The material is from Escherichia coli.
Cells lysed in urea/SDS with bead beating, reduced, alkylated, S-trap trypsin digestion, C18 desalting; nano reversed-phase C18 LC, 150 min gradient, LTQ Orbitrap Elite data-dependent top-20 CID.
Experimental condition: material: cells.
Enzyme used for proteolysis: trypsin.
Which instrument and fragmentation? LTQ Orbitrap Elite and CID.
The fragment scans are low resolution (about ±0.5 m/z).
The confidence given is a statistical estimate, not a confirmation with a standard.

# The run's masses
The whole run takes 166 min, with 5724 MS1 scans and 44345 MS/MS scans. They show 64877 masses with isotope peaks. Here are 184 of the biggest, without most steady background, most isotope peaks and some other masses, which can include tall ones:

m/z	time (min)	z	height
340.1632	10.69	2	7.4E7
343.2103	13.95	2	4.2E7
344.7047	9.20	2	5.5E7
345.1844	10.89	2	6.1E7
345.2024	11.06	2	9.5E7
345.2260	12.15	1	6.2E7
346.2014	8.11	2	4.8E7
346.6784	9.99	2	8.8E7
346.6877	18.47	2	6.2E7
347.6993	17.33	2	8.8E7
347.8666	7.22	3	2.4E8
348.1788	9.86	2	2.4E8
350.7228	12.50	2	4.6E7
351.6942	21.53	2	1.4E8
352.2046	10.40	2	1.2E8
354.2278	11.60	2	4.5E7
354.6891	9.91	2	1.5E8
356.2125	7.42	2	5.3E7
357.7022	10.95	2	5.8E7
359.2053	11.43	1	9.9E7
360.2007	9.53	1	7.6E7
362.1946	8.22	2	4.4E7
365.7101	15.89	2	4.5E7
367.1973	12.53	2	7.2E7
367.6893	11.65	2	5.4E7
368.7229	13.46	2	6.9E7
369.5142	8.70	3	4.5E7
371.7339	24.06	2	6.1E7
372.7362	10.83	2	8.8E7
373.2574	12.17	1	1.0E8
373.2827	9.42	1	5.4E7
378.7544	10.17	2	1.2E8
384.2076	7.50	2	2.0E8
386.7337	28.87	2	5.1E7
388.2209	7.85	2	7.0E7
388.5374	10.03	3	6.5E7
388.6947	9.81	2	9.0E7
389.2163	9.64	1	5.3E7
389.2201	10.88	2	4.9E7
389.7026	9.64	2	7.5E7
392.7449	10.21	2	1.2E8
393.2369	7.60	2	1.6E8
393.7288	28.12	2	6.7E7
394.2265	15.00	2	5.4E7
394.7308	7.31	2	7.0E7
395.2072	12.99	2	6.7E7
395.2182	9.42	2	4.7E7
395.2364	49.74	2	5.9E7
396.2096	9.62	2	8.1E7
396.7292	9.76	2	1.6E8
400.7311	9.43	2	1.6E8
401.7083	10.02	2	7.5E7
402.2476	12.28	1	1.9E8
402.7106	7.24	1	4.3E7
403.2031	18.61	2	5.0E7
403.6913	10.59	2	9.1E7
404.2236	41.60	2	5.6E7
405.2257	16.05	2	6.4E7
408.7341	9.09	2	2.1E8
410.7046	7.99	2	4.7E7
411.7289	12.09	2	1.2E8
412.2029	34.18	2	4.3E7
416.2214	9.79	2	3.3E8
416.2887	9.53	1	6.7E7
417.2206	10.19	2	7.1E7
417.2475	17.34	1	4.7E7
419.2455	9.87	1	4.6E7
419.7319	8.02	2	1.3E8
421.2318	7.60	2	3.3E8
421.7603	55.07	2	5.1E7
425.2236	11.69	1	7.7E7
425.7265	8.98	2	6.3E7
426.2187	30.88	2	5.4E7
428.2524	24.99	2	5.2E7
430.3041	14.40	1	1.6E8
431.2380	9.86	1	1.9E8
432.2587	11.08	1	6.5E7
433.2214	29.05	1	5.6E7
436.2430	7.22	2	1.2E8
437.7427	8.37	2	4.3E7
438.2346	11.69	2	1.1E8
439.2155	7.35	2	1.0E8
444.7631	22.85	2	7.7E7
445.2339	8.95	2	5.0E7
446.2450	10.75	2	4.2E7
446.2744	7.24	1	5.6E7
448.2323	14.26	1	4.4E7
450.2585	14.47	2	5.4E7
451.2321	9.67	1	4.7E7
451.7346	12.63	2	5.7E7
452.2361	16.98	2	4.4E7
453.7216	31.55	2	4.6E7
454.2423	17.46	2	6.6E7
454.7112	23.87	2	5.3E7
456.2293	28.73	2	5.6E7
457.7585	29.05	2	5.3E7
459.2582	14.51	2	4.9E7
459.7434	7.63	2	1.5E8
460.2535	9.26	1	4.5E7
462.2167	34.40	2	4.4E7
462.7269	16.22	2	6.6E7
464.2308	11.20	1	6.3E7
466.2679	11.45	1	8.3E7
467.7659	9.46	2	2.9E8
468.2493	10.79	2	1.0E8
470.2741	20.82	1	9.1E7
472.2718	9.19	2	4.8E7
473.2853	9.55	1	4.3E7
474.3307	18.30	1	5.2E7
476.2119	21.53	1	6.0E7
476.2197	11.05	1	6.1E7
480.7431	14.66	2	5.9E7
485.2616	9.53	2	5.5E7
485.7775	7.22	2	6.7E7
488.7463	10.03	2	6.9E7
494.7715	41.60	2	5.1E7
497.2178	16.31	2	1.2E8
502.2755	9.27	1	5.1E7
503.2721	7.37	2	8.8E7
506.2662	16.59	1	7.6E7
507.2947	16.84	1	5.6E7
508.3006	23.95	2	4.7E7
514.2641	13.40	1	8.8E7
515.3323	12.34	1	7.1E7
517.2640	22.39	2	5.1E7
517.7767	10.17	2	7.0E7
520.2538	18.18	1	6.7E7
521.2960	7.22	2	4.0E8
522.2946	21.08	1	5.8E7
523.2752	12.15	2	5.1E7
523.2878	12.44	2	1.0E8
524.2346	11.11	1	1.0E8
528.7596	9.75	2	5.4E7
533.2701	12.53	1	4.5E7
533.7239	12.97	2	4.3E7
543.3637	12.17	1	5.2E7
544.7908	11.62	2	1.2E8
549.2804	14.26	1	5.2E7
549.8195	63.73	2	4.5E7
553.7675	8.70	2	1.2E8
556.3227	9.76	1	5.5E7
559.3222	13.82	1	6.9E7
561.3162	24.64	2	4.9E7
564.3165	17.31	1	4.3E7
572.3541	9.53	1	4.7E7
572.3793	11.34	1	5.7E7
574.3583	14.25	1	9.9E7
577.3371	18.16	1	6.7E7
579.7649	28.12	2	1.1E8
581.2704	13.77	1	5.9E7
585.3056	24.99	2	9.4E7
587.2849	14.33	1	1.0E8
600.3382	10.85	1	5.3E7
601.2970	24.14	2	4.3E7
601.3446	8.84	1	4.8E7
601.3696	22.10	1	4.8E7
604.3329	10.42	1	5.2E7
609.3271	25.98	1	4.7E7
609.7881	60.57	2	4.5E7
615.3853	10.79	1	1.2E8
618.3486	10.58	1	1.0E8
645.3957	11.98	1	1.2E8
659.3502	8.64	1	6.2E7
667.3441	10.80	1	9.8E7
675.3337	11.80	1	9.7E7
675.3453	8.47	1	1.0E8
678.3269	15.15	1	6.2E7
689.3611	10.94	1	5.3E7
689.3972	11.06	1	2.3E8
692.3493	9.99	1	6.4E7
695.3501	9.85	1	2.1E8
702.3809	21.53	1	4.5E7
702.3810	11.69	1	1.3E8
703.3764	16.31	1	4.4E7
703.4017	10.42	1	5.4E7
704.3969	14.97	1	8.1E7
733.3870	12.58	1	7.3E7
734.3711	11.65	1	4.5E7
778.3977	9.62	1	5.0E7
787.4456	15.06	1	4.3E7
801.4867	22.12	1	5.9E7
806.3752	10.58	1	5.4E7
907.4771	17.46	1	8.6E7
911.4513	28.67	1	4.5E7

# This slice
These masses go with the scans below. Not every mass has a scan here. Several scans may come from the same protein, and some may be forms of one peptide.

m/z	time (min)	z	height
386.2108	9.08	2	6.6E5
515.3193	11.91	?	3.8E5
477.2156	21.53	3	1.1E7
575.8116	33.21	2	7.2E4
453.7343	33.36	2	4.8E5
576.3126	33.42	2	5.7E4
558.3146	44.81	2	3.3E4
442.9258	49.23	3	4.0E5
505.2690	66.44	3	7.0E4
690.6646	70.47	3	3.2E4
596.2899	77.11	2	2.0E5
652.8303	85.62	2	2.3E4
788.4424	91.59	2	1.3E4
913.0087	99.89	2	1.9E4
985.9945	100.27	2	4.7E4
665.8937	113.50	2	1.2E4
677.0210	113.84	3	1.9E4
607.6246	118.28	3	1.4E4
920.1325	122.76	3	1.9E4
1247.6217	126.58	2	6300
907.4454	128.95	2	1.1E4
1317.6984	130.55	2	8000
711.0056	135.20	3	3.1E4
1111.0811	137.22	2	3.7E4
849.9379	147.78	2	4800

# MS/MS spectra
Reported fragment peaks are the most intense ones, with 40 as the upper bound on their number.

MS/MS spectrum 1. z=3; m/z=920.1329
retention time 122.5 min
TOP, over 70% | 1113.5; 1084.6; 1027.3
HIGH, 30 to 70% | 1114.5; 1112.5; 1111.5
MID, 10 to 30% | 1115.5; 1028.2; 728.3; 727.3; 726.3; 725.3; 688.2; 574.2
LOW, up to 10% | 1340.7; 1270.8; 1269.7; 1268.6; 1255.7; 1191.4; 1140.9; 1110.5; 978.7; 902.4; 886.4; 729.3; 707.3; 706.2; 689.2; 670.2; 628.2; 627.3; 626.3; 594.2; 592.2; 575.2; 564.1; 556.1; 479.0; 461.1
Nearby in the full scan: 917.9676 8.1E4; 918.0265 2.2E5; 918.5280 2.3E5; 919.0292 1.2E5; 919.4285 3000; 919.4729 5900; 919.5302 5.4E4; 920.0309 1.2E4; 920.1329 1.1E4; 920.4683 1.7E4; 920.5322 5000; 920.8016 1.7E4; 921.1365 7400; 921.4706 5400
Shortlist: {"TFETINPANGNVLATVQAAGREDVDR": 0.90}
Protein: Betaine aldehyde dehydrogenase (betB, Q7AH91)
Peak identities:
978.7: y19^2
1027.3: y20^2
1140.9: y22^2
1191.4: y23^2
1255.7: y24^2
479.0: b4
592.2: b5
706.2: b6
461.1: b4-H2O
574.2: b5-H2O
688.2: b6-H2O
575.2: b5-H2O iso1

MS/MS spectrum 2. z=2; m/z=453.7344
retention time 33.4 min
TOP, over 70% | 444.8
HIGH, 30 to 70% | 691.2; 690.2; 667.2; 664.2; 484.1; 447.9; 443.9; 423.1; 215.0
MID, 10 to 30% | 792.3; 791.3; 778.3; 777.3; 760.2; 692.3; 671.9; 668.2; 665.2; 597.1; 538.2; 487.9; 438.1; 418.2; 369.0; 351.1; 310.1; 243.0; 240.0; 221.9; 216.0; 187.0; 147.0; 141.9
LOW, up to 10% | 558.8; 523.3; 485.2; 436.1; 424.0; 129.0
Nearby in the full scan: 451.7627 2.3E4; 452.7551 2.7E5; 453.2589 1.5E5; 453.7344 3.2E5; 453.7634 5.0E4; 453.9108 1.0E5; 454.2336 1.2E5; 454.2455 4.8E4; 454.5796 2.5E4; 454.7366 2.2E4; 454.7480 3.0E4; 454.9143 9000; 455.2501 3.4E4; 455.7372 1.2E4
Shortlist: {"(-17.03)-QKEDLYK": 0.99}
Protein: Uncharacterized protein YfgD (yfgD, P76569)
Peak identities:
147.0: y1
310.1: y2
423.1: y3
538.2: y4
667.2: y5
240.0: b2
369.0: b3
484.1: b4
597.1: b5
760.2: b6
129.0: y1-H2O
777.3: y6-H2O
221.9: b2-H2O
351.1: b3-H2O
444.8: p-H2O^2
424.0: y3 iso1
485.2: b4 iso1
668.2: y5 iso1

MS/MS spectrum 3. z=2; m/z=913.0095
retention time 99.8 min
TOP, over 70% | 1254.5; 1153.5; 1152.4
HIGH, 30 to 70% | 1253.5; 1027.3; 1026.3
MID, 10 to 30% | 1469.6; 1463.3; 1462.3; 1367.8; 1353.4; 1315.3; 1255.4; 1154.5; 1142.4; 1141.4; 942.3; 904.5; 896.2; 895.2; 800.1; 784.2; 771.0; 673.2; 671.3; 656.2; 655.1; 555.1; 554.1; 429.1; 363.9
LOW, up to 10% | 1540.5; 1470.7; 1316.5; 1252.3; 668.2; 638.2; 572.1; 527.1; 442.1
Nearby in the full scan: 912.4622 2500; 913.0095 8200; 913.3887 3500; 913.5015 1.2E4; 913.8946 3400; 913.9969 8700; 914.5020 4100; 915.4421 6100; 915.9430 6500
Shortlist: {"NGLACITPISALNQPGKK": 0.90}
Protein: Succinate dehydrogenase iron-sulfur subunit (sdhB, P07014)
Peak identities:
429.1: y4
671.3: y6
784.2: y7
942.3: y9
1152.4: y11
1253.5: y12
1469.6: y14
1540.5: y15
771.0: y15^2
572.1: b6
673.2: b7
1154.5: b12
442.1: b5-NH3
554.1: b6-H2O
555.1: b6-NH3
655.1: b7-H2O
656.2: b7-NH3
1153.5: y11 iso1
1470.7: y14 iso1

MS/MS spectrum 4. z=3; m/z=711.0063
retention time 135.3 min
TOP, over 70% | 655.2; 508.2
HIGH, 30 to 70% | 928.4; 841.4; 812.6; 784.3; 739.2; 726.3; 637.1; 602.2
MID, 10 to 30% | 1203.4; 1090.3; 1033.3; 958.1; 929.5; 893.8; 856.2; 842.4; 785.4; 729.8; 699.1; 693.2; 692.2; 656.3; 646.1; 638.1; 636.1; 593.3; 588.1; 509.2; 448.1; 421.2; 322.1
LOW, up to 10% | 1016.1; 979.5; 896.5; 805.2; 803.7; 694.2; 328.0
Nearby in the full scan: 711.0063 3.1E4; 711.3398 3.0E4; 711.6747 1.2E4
Shortlist: {"DTETDSRLDGLSDAFSVFR": 0.99}
Protein: Succinate dehydrogenase iron-sulfur subunit (sdhB, P07014)
Peak identities:
322.1: y2
421.2: y3
508.2: y4
655.2: y5
726.3: y6
841.4: y7
928.4: y8
893.8: y16^2
958.1: y17^2
805.2: b7
1033.3: b9
1090.3: b10
1203.4: b11
602.2: b11^2
646.1: b12^2
739.2: b14^2
812.6: b15^2
856.2: b16^2
593.3: b11-H2O^2
729.8: b14-H2O^2
896.5: b17-H2O^2
328.0: b3-H2O or y5^2
509.2: y4 iso1
656.3: y5 iso1
842.4: y7 iso1
929.5: y8 iso1

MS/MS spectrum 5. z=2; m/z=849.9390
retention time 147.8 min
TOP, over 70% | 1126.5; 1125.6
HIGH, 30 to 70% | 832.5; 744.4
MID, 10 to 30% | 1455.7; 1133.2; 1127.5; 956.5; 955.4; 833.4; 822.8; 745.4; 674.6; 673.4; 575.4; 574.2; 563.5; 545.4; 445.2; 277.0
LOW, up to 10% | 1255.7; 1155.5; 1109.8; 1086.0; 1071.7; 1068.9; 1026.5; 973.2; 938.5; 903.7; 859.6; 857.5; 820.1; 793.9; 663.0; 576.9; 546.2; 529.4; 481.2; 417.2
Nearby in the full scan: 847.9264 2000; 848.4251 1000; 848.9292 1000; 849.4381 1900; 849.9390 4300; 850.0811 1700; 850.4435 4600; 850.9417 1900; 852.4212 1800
Shortlist: {"(-17.03)-QSVFEPGNIAQWIAR": 0.90}
Protein: DNA mismatch repair protein MutL (mutL, P23367)
Peak identities:
545.4: y4
673.4: y5
744.4: y6
857.5: y7
1125.6: y10
563.5: y10^2
445.2: b4
574.2: b5
955.4: b9
1026.5: b10
938.5: b9-NH3
417.2: a4
745.4: y6 iso1

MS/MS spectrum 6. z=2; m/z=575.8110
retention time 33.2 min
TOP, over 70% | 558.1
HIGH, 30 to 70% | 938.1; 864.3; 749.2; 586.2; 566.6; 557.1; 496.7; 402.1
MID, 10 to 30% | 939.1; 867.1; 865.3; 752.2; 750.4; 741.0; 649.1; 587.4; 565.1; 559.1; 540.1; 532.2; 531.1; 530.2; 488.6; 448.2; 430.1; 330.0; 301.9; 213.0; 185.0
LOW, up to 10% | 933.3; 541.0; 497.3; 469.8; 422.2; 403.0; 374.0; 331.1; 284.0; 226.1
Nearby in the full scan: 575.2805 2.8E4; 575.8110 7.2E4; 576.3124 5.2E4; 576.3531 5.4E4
Shortlist: {"SAKDYPSALAK": 0.99}
Protein: Regulatory protein AsnC (asnC, P0ACI8)
Peak identities:
331.1: y3
586.2: y6
864.3: y8
496.7: y9^2
532.2: y10^2
565.1: b5
933.3: b9
402.1: b4 or y4
749.2: y7 or b7
566.6: p-H2O^2
865.3: y8 iso1

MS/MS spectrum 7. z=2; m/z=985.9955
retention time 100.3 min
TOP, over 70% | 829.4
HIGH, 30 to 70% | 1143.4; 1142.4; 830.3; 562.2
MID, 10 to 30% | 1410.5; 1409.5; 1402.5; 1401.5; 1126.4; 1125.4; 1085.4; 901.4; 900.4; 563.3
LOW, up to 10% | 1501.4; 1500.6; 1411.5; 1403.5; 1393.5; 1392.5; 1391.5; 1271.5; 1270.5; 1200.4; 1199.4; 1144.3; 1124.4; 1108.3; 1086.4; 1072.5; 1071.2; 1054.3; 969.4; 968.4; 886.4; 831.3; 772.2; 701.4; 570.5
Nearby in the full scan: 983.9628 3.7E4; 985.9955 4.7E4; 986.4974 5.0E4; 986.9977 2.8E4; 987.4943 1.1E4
Shortlist: {"GDQVAVMANGQAPGLPNGFK": 0.90}
Protein: Membrane-bound lytic murein transglycosylase B (mltB, P41052)
Peak identities:
562.2: y5
829.4: y8
900.4: y9
1085.4: y11
1199.4: y12
1270.5: y13
1401.5: y14
701.4: y14^2
1500.6: y15
772.2: b8
886.4: b9
1071.2: b11
1142.4: b12
1409.5: b15
1054.3: b11-NH3
1124.4: b12-H2O
1125.4: b12-NH3
1391.5: b15-H2O
1392.5: b15-NH3
563.3: y5 iso1
830.3: y8 iso1
901.4: y9 iso1
1086.4: y11 iso1
1126.4: b12-NH3 iso1
1143.4: b12 iso1
1393.5: b15-NH3 iso1
1402.5: y14 iso1
1410.5: b15 iso1

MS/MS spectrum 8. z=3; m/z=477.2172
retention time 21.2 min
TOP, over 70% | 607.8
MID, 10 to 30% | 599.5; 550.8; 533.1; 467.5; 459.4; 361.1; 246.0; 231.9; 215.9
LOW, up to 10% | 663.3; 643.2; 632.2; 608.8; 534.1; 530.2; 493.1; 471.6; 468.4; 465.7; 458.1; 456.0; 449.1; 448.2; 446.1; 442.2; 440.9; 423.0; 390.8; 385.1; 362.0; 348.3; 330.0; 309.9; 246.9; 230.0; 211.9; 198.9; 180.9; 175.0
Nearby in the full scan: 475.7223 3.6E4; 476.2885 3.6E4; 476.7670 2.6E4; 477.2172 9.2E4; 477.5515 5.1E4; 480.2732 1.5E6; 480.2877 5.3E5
Shortlist: {"SQNDSEHVSVDGR": 0.99}
Protein: Uncharacterized protein YodD (yodD, P64519)
Peak identities:
175.0: y1
231.9: y2
446.1: y4
533.1: y5
632.2: y6
385.1: y7^2
550.8: y10^2
607.8: y11^2
215.9: b2
449.1: b8^2
198.9: b2-NH3
390.8: b7-H2O^2
493.1: y9^2 or b9^2
534.1: y5 iso1

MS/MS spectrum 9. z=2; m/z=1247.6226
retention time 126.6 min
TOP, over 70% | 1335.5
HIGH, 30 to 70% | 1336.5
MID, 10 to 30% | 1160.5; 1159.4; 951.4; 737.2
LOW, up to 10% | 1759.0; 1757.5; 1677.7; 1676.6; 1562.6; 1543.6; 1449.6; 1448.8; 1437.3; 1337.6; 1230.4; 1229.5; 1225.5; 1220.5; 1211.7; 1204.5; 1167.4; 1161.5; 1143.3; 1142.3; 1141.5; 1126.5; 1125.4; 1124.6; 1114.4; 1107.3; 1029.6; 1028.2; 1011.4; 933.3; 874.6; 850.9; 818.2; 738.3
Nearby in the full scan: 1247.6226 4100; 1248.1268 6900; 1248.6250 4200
Shortlist: {"TNVSDGMLNNIPASETISAAGIYR": 0.90}
Protein: Sensor histidine kinase HprS (hprS, P76339)
Peak identities:
737.2: y7
951.4: y9
1167.4: y11
1335.5: y13
1562.6: y15
1676.6: y16
818.2: b8
1159.4: b11
1543.6: b15
1220.5: y12-H2O
1028.2: b10-H2O
1141.5: b11-H2O
1142.3: b11-NH3
738.3: y7 iso1
1143.3: b11-NH3 iso1
1160.5: b11 iso1
1336.5: y13 iso1
1677.7: y16 iso1

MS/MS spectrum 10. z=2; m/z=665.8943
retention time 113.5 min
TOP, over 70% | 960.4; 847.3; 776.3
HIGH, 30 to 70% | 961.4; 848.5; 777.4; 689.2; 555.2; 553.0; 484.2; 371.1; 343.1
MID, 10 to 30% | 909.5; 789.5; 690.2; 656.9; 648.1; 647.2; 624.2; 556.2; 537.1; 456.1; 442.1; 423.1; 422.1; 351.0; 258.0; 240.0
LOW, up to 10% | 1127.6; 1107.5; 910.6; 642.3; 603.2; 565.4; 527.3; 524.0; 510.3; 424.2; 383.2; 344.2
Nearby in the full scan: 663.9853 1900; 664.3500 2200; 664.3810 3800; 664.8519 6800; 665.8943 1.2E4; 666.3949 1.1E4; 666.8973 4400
Shortlist: {"ISGILASPGIAFGK": 0.99}
Protein: Phosphoenolpyruvate-protein phosphotransferase (ptsI, P08839)
Peak identities:
351.0: y3
422.1: y4
689.2: y7
776.3: y8
847.3: y9
960.4: y10
258.0: b3
371.1: b4
484.2: b5
555.2: b6
642.3: b7
909.5: b10
1127.6: b12
240.0: b3-H2O
624.2: b7-H2O
343.1: a4
456.1: a5
527.3: a6
537.1: y11^2 or b6-H2O
656.9: p-H2O^2
556.2: b6 iso1
690.2: y7 iso1
777.4: y8 iso1
848.5: y9 iso1
910.6: b10 iso1
961.4: y10 iso1

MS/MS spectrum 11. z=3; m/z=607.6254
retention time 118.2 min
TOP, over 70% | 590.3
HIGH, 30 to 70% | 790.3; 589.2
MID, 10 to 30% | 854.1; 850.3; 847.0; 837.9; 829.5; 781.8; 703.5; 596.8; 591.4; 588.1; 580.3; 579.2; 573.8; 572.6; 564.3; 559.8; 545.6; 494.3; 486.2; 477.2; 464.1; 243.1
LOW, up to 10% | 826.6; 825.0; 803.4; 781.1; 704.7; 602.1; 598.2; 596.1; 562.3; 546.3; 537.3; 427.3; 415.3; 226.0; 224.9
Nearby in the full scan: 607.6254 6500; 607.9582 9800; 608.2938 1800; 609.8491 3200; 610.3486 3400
Shortlist: {"NGAGIENYNFITTAGLK, carrying a calcium ion in place of two protons (+37.947 Da) at an undetermined site": 0.90}
Protein: Protease 7 (ompT, P09169) (or a close relative)
Peak identities:
590.3: y6
703.5: y7
850.3: y8
564.3: y10^2
790.3: y14^2
854.1: y16^2
243.1: b3
486.2: b9^2
559.8: b10^2
837.9: b16^2
781.1: y14-H2O^2
226.0: b3-NH3
477.2: b9-H2O^2
591.4: y6 iso1
704.7: y7 iso1

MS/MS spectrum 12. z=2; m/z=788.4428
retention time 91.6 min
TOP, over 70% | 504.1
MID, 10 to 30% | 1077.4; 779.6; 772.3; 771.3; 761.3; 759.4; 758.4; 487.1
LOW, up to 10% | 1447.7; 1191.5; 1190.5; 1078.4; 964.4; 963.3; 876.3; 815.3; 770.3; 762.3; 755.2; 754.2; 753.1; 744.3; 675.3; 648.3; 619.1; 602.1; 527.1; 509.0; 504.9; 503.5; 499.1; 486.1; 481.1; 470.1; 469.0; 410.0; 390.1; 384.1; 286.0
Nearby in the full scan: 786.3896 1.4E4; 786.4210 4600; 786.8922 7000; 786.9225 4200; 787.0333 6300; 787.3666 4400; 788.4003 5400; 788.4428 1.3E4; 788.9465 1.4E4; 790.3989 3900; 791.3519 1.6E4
Shortlist: {"KGTVLNSDISSVISR": 0.99}
Protein: D-ribose pyranase (rbsD, Q8XAW8)
Peak identities:
648.3: y6
761.3: y7
876.3: y8
963.3: y9
1077.4: y10
1190.5: y11
1447.7: y14
815.3: b8
744.3: y7-NH3
481.1: b5-H2O
779.6: p-H2O^2
762.3: y7 iso1
964.4: y9 iso1
1078.4: y10 iso1
1191.5: y11 iso1

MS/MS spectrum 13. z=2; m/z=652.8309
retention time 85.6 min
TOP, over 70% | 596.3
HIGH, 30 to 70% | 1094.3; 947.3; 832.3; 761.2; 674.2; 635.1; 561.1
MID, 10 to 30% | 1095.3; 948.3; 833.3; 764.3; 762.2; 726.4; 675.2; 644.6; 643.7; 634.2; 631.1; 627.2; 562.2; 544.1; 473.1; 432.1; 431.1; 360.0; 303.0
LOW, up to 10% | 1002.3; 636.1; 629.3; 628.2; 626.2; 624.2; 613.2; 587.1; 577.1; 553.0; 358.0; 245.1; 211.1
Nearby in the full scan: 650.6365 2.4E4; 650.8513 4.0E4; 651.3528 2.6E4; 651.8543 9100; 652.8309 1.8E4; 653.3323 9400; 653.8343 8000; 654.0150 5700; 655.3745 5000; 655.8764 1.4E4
Shortlist: {"LPFDASIEEQR": 0.99}
Protein: HTH-type transcriptional repressor CytR (cytR, P0ACN9)
Peak identities:
303.0: y2
432.1: y3
561.1: y4
674.2: y5
761.2: y6
832.3: y7
947.3: y8
1094.3: y9
596.3: y10^2
211.1: b2
358.0: b3
473.1: b4
544.1: b5
631.1: b6
1002.3: b9
587.1: y10-H2O^2
613.2: b6-H2O
643.7: p-H2O^2
562.2: y4 iso1
675.2: y5 iso1
762.2: y6 iso1
833.3: y7 iso1
948.3: y8 iso1
1095.3: y9 iso1

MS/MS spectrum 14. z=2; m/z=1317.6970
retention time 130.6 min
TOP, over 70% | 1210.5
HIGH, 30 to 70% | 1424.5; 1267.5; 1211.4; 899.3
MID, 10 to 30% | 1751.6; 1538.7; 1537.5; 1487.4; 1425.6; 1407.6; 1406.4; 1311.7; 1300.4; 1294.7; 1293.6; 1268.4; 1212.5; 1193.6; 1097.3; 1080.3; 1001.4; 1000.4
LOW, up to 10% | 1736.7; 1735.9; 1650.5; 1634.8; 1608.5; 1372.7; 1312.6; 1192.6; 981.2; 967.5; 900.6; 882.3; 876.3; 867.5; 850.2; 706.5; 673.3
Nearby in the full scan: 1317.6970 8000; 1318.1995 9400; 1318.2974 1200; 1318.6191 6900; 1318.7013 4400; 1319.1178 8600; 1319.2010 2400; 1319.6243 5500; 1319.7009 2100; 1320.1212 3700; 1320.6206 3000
Shortlist: {"LVIDDIDNQALITPLTPEQNQQR": 0.90}
Protein: Bacteriophage adsorption protein A (nfrA, P31600)
Peak identities:
673.3: y5
899.3: y7
1000.4: y8
1311.7: y11
1424.5: y12
1537.5: y13
1608.5: y14
1097.3: b10
1634.8: b15
1735.9: b16
882.3: y7-NH3
1293.6: y11-H2O
1080.3: b10-NH3
1193.6: b11-NH3 or y10-NH3
1210.5: y10 or b11
1406.4: b13-H2O or y12-H2O
1312.6: y11 iso1
1425.6: y12 iso1
1538.7: y13 iso1

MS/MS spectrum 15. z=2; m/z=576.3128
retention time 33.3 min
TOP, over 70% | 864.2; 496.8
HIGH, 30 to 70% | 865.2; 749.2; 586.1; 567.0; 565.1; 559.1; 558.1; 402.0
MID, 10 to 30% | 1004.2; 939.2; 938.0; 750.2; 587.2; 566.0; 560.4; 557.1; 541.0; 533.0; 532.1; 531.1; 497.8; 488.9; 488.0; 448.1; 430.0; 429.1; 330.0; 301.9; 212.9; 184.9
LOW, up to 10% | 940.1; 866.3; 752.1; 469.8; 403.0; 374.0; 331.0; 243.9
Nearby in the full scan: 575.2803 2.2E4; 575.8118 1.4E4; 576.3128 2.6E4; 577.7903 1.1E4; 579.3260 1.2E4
Shortlist: {"SAKDYPSALAK as its M+1 isotope": 0.99}
Protein: Regulatory protein AsnC (asnC, P0ACI8)
Peak identities:
331.0: y3
586.1: y6
749.2: y7
864.2: y8
496.8: y9^2
532.1: y10^2
565.1: b5
1004.2: b10
374.0: a4
402.0: b4 or y4
567.0: p-H2O^2
566.0: b5 iso1
587.2: y6 iso1
750.2: y7 iso1
865.2: y8 iso1

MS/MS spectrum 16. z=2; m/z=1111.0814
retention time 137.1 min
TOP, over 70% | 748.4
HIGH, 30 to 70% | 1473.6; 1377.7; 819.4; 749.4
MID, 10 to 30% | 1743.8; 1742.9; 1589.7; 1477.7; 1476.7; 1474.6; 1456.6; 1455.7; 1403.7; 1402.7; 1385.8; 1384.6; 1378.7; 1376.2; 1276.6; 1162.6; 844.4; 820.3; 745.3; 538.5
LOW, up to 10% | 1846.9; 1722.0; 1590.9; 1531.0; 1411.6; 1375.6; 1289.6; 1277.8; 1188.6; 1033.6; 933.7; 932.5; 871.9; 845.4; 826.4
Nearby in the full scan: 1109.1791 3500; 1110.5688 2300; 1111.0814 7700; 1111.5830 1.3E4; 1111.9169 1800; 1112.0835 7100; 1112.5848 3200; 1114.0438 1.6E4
Shortlist: {"SGEQVMLVTNETLAPLYLDK": 0.99}
Protein: 3-dehydroquinate synthase (aroB, Q8X824)
Peak identities:
748.4: y6
819.4: y7
932.5: y8
1033.6: y9
1162.6: y10
1276.6: y11
1377.7: y12
1476.7: y13
1589.7: y14
745.3: b7
844.4: b8
1188.6: b11
1289.6: b12
1402.7: b13
1473.6: b14
1846.9: b17
826.4: b8-H2O
1384.6: b13-H2O
1455.7: b14-H2O
749.4: y6 iso1
820.3: y7 iso1
845.4: b8 iso1
1277.8: y11 iso1
1378.7: y12 iso1
1403.7: b13 iso1
1474.6: b14 iso1
1477.7: y13 iso1
1590.9: y14 iso1

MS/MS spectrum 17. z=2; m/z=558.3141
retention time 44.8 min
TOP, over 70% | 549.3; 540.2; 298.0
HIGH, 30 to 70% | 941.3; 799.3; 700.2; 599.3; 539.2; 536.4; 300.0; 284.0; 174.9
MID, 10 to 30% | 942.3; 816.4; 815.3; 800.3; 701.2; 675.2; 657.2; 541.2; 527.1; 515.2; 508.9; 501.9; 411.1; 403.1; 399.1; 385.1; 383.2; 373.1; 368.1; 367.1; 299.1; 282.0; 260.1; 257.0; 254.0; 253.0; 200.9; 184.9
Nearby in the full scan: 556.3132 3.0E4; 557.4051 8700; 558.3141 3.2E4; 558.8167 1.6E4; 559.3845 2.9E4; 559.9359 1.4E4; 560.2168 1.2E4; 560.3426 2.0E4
Shortlist: {"EAVKREVER": 0.85, "none of these": 0.15}
Protein: Replication initiation protein (rep2, A0A9Q6ZTB1)
Peak identities:
174.9: y1
403.1: y3
816.4: y6
200.9: b2
300.0: b3
941.3: b8
385.1: y3-H2O
515.2: y4-NH3
282.0: b3-H2O
411.1: b4-NH3
549.3: p-H2O^2
942.3: b8 iso1

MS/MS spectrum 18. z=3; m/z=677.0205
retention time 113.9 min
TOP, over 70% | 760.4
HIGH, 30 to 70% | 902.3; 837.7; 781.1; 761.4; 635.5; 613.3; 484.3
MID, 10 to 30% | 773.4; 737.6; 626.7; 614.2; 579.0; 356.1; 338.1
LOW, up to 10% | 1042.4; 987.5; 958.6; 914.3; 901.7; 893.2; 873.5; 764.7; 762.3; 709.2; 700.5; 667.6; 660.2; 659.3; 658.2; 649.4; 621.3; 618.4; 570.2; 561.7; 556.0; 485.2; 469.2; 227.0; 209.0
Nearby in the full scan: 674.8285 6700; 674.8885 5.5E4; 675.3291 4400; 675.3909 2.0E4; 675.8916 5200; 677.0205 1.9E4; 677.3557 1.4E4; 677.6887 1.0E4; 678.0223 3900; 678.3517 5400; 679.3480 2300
Shortlist: {"ELDPRTTTELINRWER": 0.30, "ADWEASLQGLERIFPTVP": 0.25, "none of these": 0.45}
More than one peptide fits the precursor and some of the fragments.
Protein: Uncharacterized protein YmfQ (ymfQ, P75982), if the peptide is right
Peak identities for the leading candidate:
760.4: y5
873.5: y6
659.3: y10^2
914.3: b8
579.0: b10^2
635.5: b11^2
626.7: b11-H2O^2 or b11-NH3^2
761.4: y5 iso1

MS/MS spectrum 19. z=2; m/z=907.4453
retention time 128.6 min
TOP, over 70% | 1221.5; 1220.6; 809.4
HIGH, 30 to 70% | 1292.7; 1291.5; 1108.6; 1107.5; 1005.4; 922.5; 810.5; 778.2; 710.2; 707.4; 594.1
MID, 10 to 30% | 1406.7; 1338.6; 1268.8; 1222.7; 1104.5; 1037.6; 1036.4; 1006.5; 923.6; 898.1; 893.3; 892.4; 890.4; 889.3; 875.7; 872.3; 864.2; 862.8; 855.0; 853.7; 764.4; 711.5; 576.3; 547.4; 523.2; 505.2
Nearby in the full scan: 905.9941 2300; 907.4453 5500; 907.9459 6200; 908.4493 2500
Shortlist: {"SGVSHELVLNAIADCQSA": 0.99}
Protein: 3-dehydroquinate synthase (aroB, Q8X824)
Peak identities:
523.2: y5
594.1: y6
707.4: y7
778.2: y8
892.4: y9
1005.4: y10
1104.5: y11
864.2: y17^2
710.2: b7
809.4: b8
922.5: b9
1036.4: b10
1107.5: b11
1220.6: b12
1291.5: b13
1406.7: b14
505.2: y5-H2O
576.3: y6-H2O
810.5: b8 iso1
893.3: y9 iso1
923.6: b9 iso1
1006.5: y10 iso1
1108.6: b11 iso1
1221.5: b12 iso1

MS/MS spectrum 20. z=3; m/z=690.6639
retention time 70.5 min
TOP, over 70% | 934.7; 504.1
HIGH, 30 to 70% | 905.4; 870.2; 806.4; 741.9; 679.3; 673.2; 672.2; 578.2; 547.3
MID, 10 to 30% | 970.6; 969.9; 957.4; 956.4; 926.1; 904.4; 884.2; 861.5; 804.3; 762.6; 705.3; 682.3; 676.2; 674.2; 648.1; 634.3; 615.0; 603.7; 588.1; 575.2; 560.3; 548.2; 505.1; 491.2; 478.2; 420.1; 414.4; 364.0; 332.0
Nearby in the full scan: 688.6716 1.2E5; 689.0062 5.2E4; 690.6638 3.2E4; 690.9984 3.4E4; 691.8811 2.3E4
Shortlist: {"MAEQQLYIHGGYTSATSGR": 0.99}
Protein: Betaine aldehyde dehydrogenase (betB, Q7AH91)
Peak identities:
420.1: y4
491.2: y5
578.2: y6
679.3: y7
956.4: y10
547.3: y11^2
603.7: y12^2
741.9: y14^2
870.2: y16^2
934.7: y17^2
969.9: y18^2
332.0: b3
588.1: b5
615.0: b11^2

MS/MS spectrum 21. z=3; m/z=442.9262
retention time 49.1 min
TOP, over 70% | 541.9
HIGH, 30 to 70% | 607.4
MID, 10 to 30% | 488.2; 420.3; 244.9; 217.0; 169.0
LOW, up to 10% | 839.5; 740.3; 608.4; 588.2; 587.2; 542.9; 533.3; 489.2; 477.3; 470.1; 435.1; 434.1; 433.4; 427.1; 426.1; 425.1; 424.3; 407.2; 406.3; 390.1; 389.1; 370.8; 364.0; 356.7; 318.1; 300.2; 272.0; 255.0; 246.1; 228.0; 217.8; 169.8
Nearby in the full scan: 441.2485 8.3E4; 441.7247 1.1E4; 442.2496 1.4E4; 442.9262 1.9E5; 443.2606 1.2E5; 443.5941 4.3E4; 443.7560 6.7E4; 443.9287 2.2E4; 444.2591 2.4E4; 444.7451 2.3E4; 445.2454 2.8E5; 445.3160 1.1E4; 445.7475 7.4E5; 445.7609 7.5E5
Shortlist: {"LMERPIVVANGK": 0.99}
Protein: Uncharacterized protein YfgD (yfgD, P76569)
Peak identities:
389.1: y4
488.2: y5
587.2: y6
477.3: y9^2
541.9: y10^2
607.4: y11^2
740.3: b6
370.8: b6^2
839.5: b7
420.3: b7^2
217.0: a2
244.9: y5^2 or b2
390.1: y4 iso1
489.2: y5 iso1
588.2: y6 iso1

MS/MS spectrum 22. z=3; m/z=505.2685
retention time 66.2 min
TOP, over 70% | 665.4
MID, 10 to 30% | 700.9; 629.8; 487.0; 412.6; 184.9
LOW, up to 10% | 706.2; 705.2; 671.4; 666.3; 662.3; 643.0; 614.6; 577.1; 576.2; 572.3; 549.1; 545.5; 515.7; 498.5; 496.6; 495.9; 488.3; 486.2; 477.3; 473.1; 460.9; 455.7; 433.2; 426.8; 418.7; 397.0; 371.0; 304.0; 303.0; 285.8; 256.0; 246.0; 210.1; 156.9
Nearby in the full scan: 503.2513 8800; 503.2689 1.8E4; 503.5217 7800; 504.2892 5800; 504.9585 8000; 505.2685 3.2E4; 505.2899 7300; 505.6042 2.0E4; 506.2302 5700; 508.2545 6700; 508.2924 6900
Shortlist: {"IAADIDDSELKAPR": 0.90}
Protein: Uncharacterized protein YhiI (yhiI, P37626)
Peak identities:
515.7: y9^2
572.3: y10^2
629.8: y11^2
665.4: y12^2
700.9: y13^2
184.9: b2
256.0: b3
371.0: b4

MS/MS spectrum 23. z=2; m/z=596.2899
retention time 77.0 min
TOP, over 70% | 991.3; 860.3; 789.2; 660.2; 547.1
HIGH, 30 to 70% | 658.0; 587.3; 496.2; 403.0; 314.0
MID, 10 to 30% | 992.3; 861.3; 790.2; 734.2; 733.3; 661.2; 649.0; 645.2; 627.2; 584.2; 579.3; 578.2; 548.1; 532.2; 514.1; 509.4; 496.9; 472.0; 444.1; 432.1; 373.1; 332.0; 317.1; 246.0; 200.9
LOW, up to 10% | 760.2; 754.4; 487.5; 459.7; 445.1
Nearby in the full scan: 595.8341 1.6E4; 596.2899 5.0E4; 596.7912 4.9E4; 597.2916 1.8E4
Shortlist: {"VTMAELDDAAR": 0.99}
Protein: Periplasmic beta-glucosidase (bglX, P33363)
Peak identities:
246.0: y2
317.1: y3
432.1: y4
547.1: y5
660.2: y6
789.2: y7
860.3: y8
991.3: y9
496.2: y9^2
200.9: b2
332.0: b3
403.0: b4
532.2: b5
645.2: b6
760.2: b7
314.0: b3-H2O
514.1: b5-H2O
627.2: b6-H2O
587.3: p-H2O^2
548.1: y5 iso1
661.2: y6 iso1
790.2: y7 iso1
861.3: y8 iso1
992.3: y9 iso1

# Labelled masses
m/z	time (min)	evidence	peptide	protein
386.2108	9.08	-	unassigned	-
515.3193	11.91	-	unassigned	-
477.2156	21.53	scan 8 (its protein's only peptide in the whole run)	SQNDSEHVSVDGR	yodD (rests on one peptide)
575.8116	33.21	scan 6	SAKDYPSALAK	asnC
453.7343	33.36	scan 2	(-17.03)-QKEDLYK	yfgD
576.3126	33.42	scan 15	SAKDYPSALAK as its M+1 isotope	asnC
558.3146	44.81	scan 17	EAVKREVER	rep2
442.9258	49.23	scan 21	LMERPIVVANGK	yfgD
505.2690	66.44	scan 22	IAADIDDSELKAPR	yhiI
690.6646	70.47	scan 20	MAEQQLYIHGGYTSATSGR	betB
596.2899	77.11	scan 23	VTMAELDDAAR	bglX
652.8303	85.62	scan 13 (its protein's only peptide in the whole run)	LPFDASIEEQR	cytR (rests on one peptide)
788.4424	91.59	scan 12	KGTVLNSDISSVISR	rbsD
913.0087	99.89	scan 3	NGLACITPISALNQPGKK	sdhB
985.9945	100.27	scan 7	GDQVAVMANGQAPGLPNGFK	mltB
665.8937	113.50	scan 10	ISGILASPGIAFGK	ptsI
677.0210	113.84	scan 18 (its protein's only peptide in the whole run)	ELDPRTTTELINRWER (only a guess)	ymfQ, if the peptide is right (rests on one peptide)
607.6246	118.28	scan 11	NGAGIENYNFITTAGLK with a calcium ion in place of two protons (+37.947 Da) (unlocalised)	ompT (or a close relative)
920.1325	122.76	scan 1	TFETINPANGNVLATVQAAGREDVDR	betB
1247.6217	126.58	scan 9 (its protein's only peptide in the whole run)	TNVSDGMLNNIPASETISAAGIYR	hprS (rests on one peptide)
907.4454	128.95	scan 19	SGVSHELVLNAIADCQSA	aroB
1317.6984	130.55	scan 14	LVIDDIDNQALITPLTPEQNQQR	nfrA
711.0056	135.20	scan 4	DTETDSRLDGLSDAFSVFR	sdhB
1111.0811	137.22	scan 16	SGEQVMLVTNETLAPLYLDK	aroB
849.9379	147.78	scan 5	(-17.03)-QSVFEPGNIAQWIAR	mutL

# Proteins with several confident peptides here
- Scans 1 and 20: 2 peptides of Betaine aldehyde dehydrogenase (betB, Q7AH91). These scans cover residues 4-48 of its 490 residues.
- Scans 2 and 21: 2 peptides of Uncharacterized protein YfgD (yfgD, P76569). These scans cover residues 63-69 and 93-104 of its 119 residues.
- Scans 3 and 4: 2 peptides of Succinate dehydrogenase iron-sulfur subunit (sdhB, P07014). These scans cover residues 71-88 and 187-205 of its 238 residues.
- Scans 16 and 19: 2 peptides of 3-dehydroquinate synthase (aroB, Q8X824). These scans cover residues 33-52 and 345-362 of its 362 residues.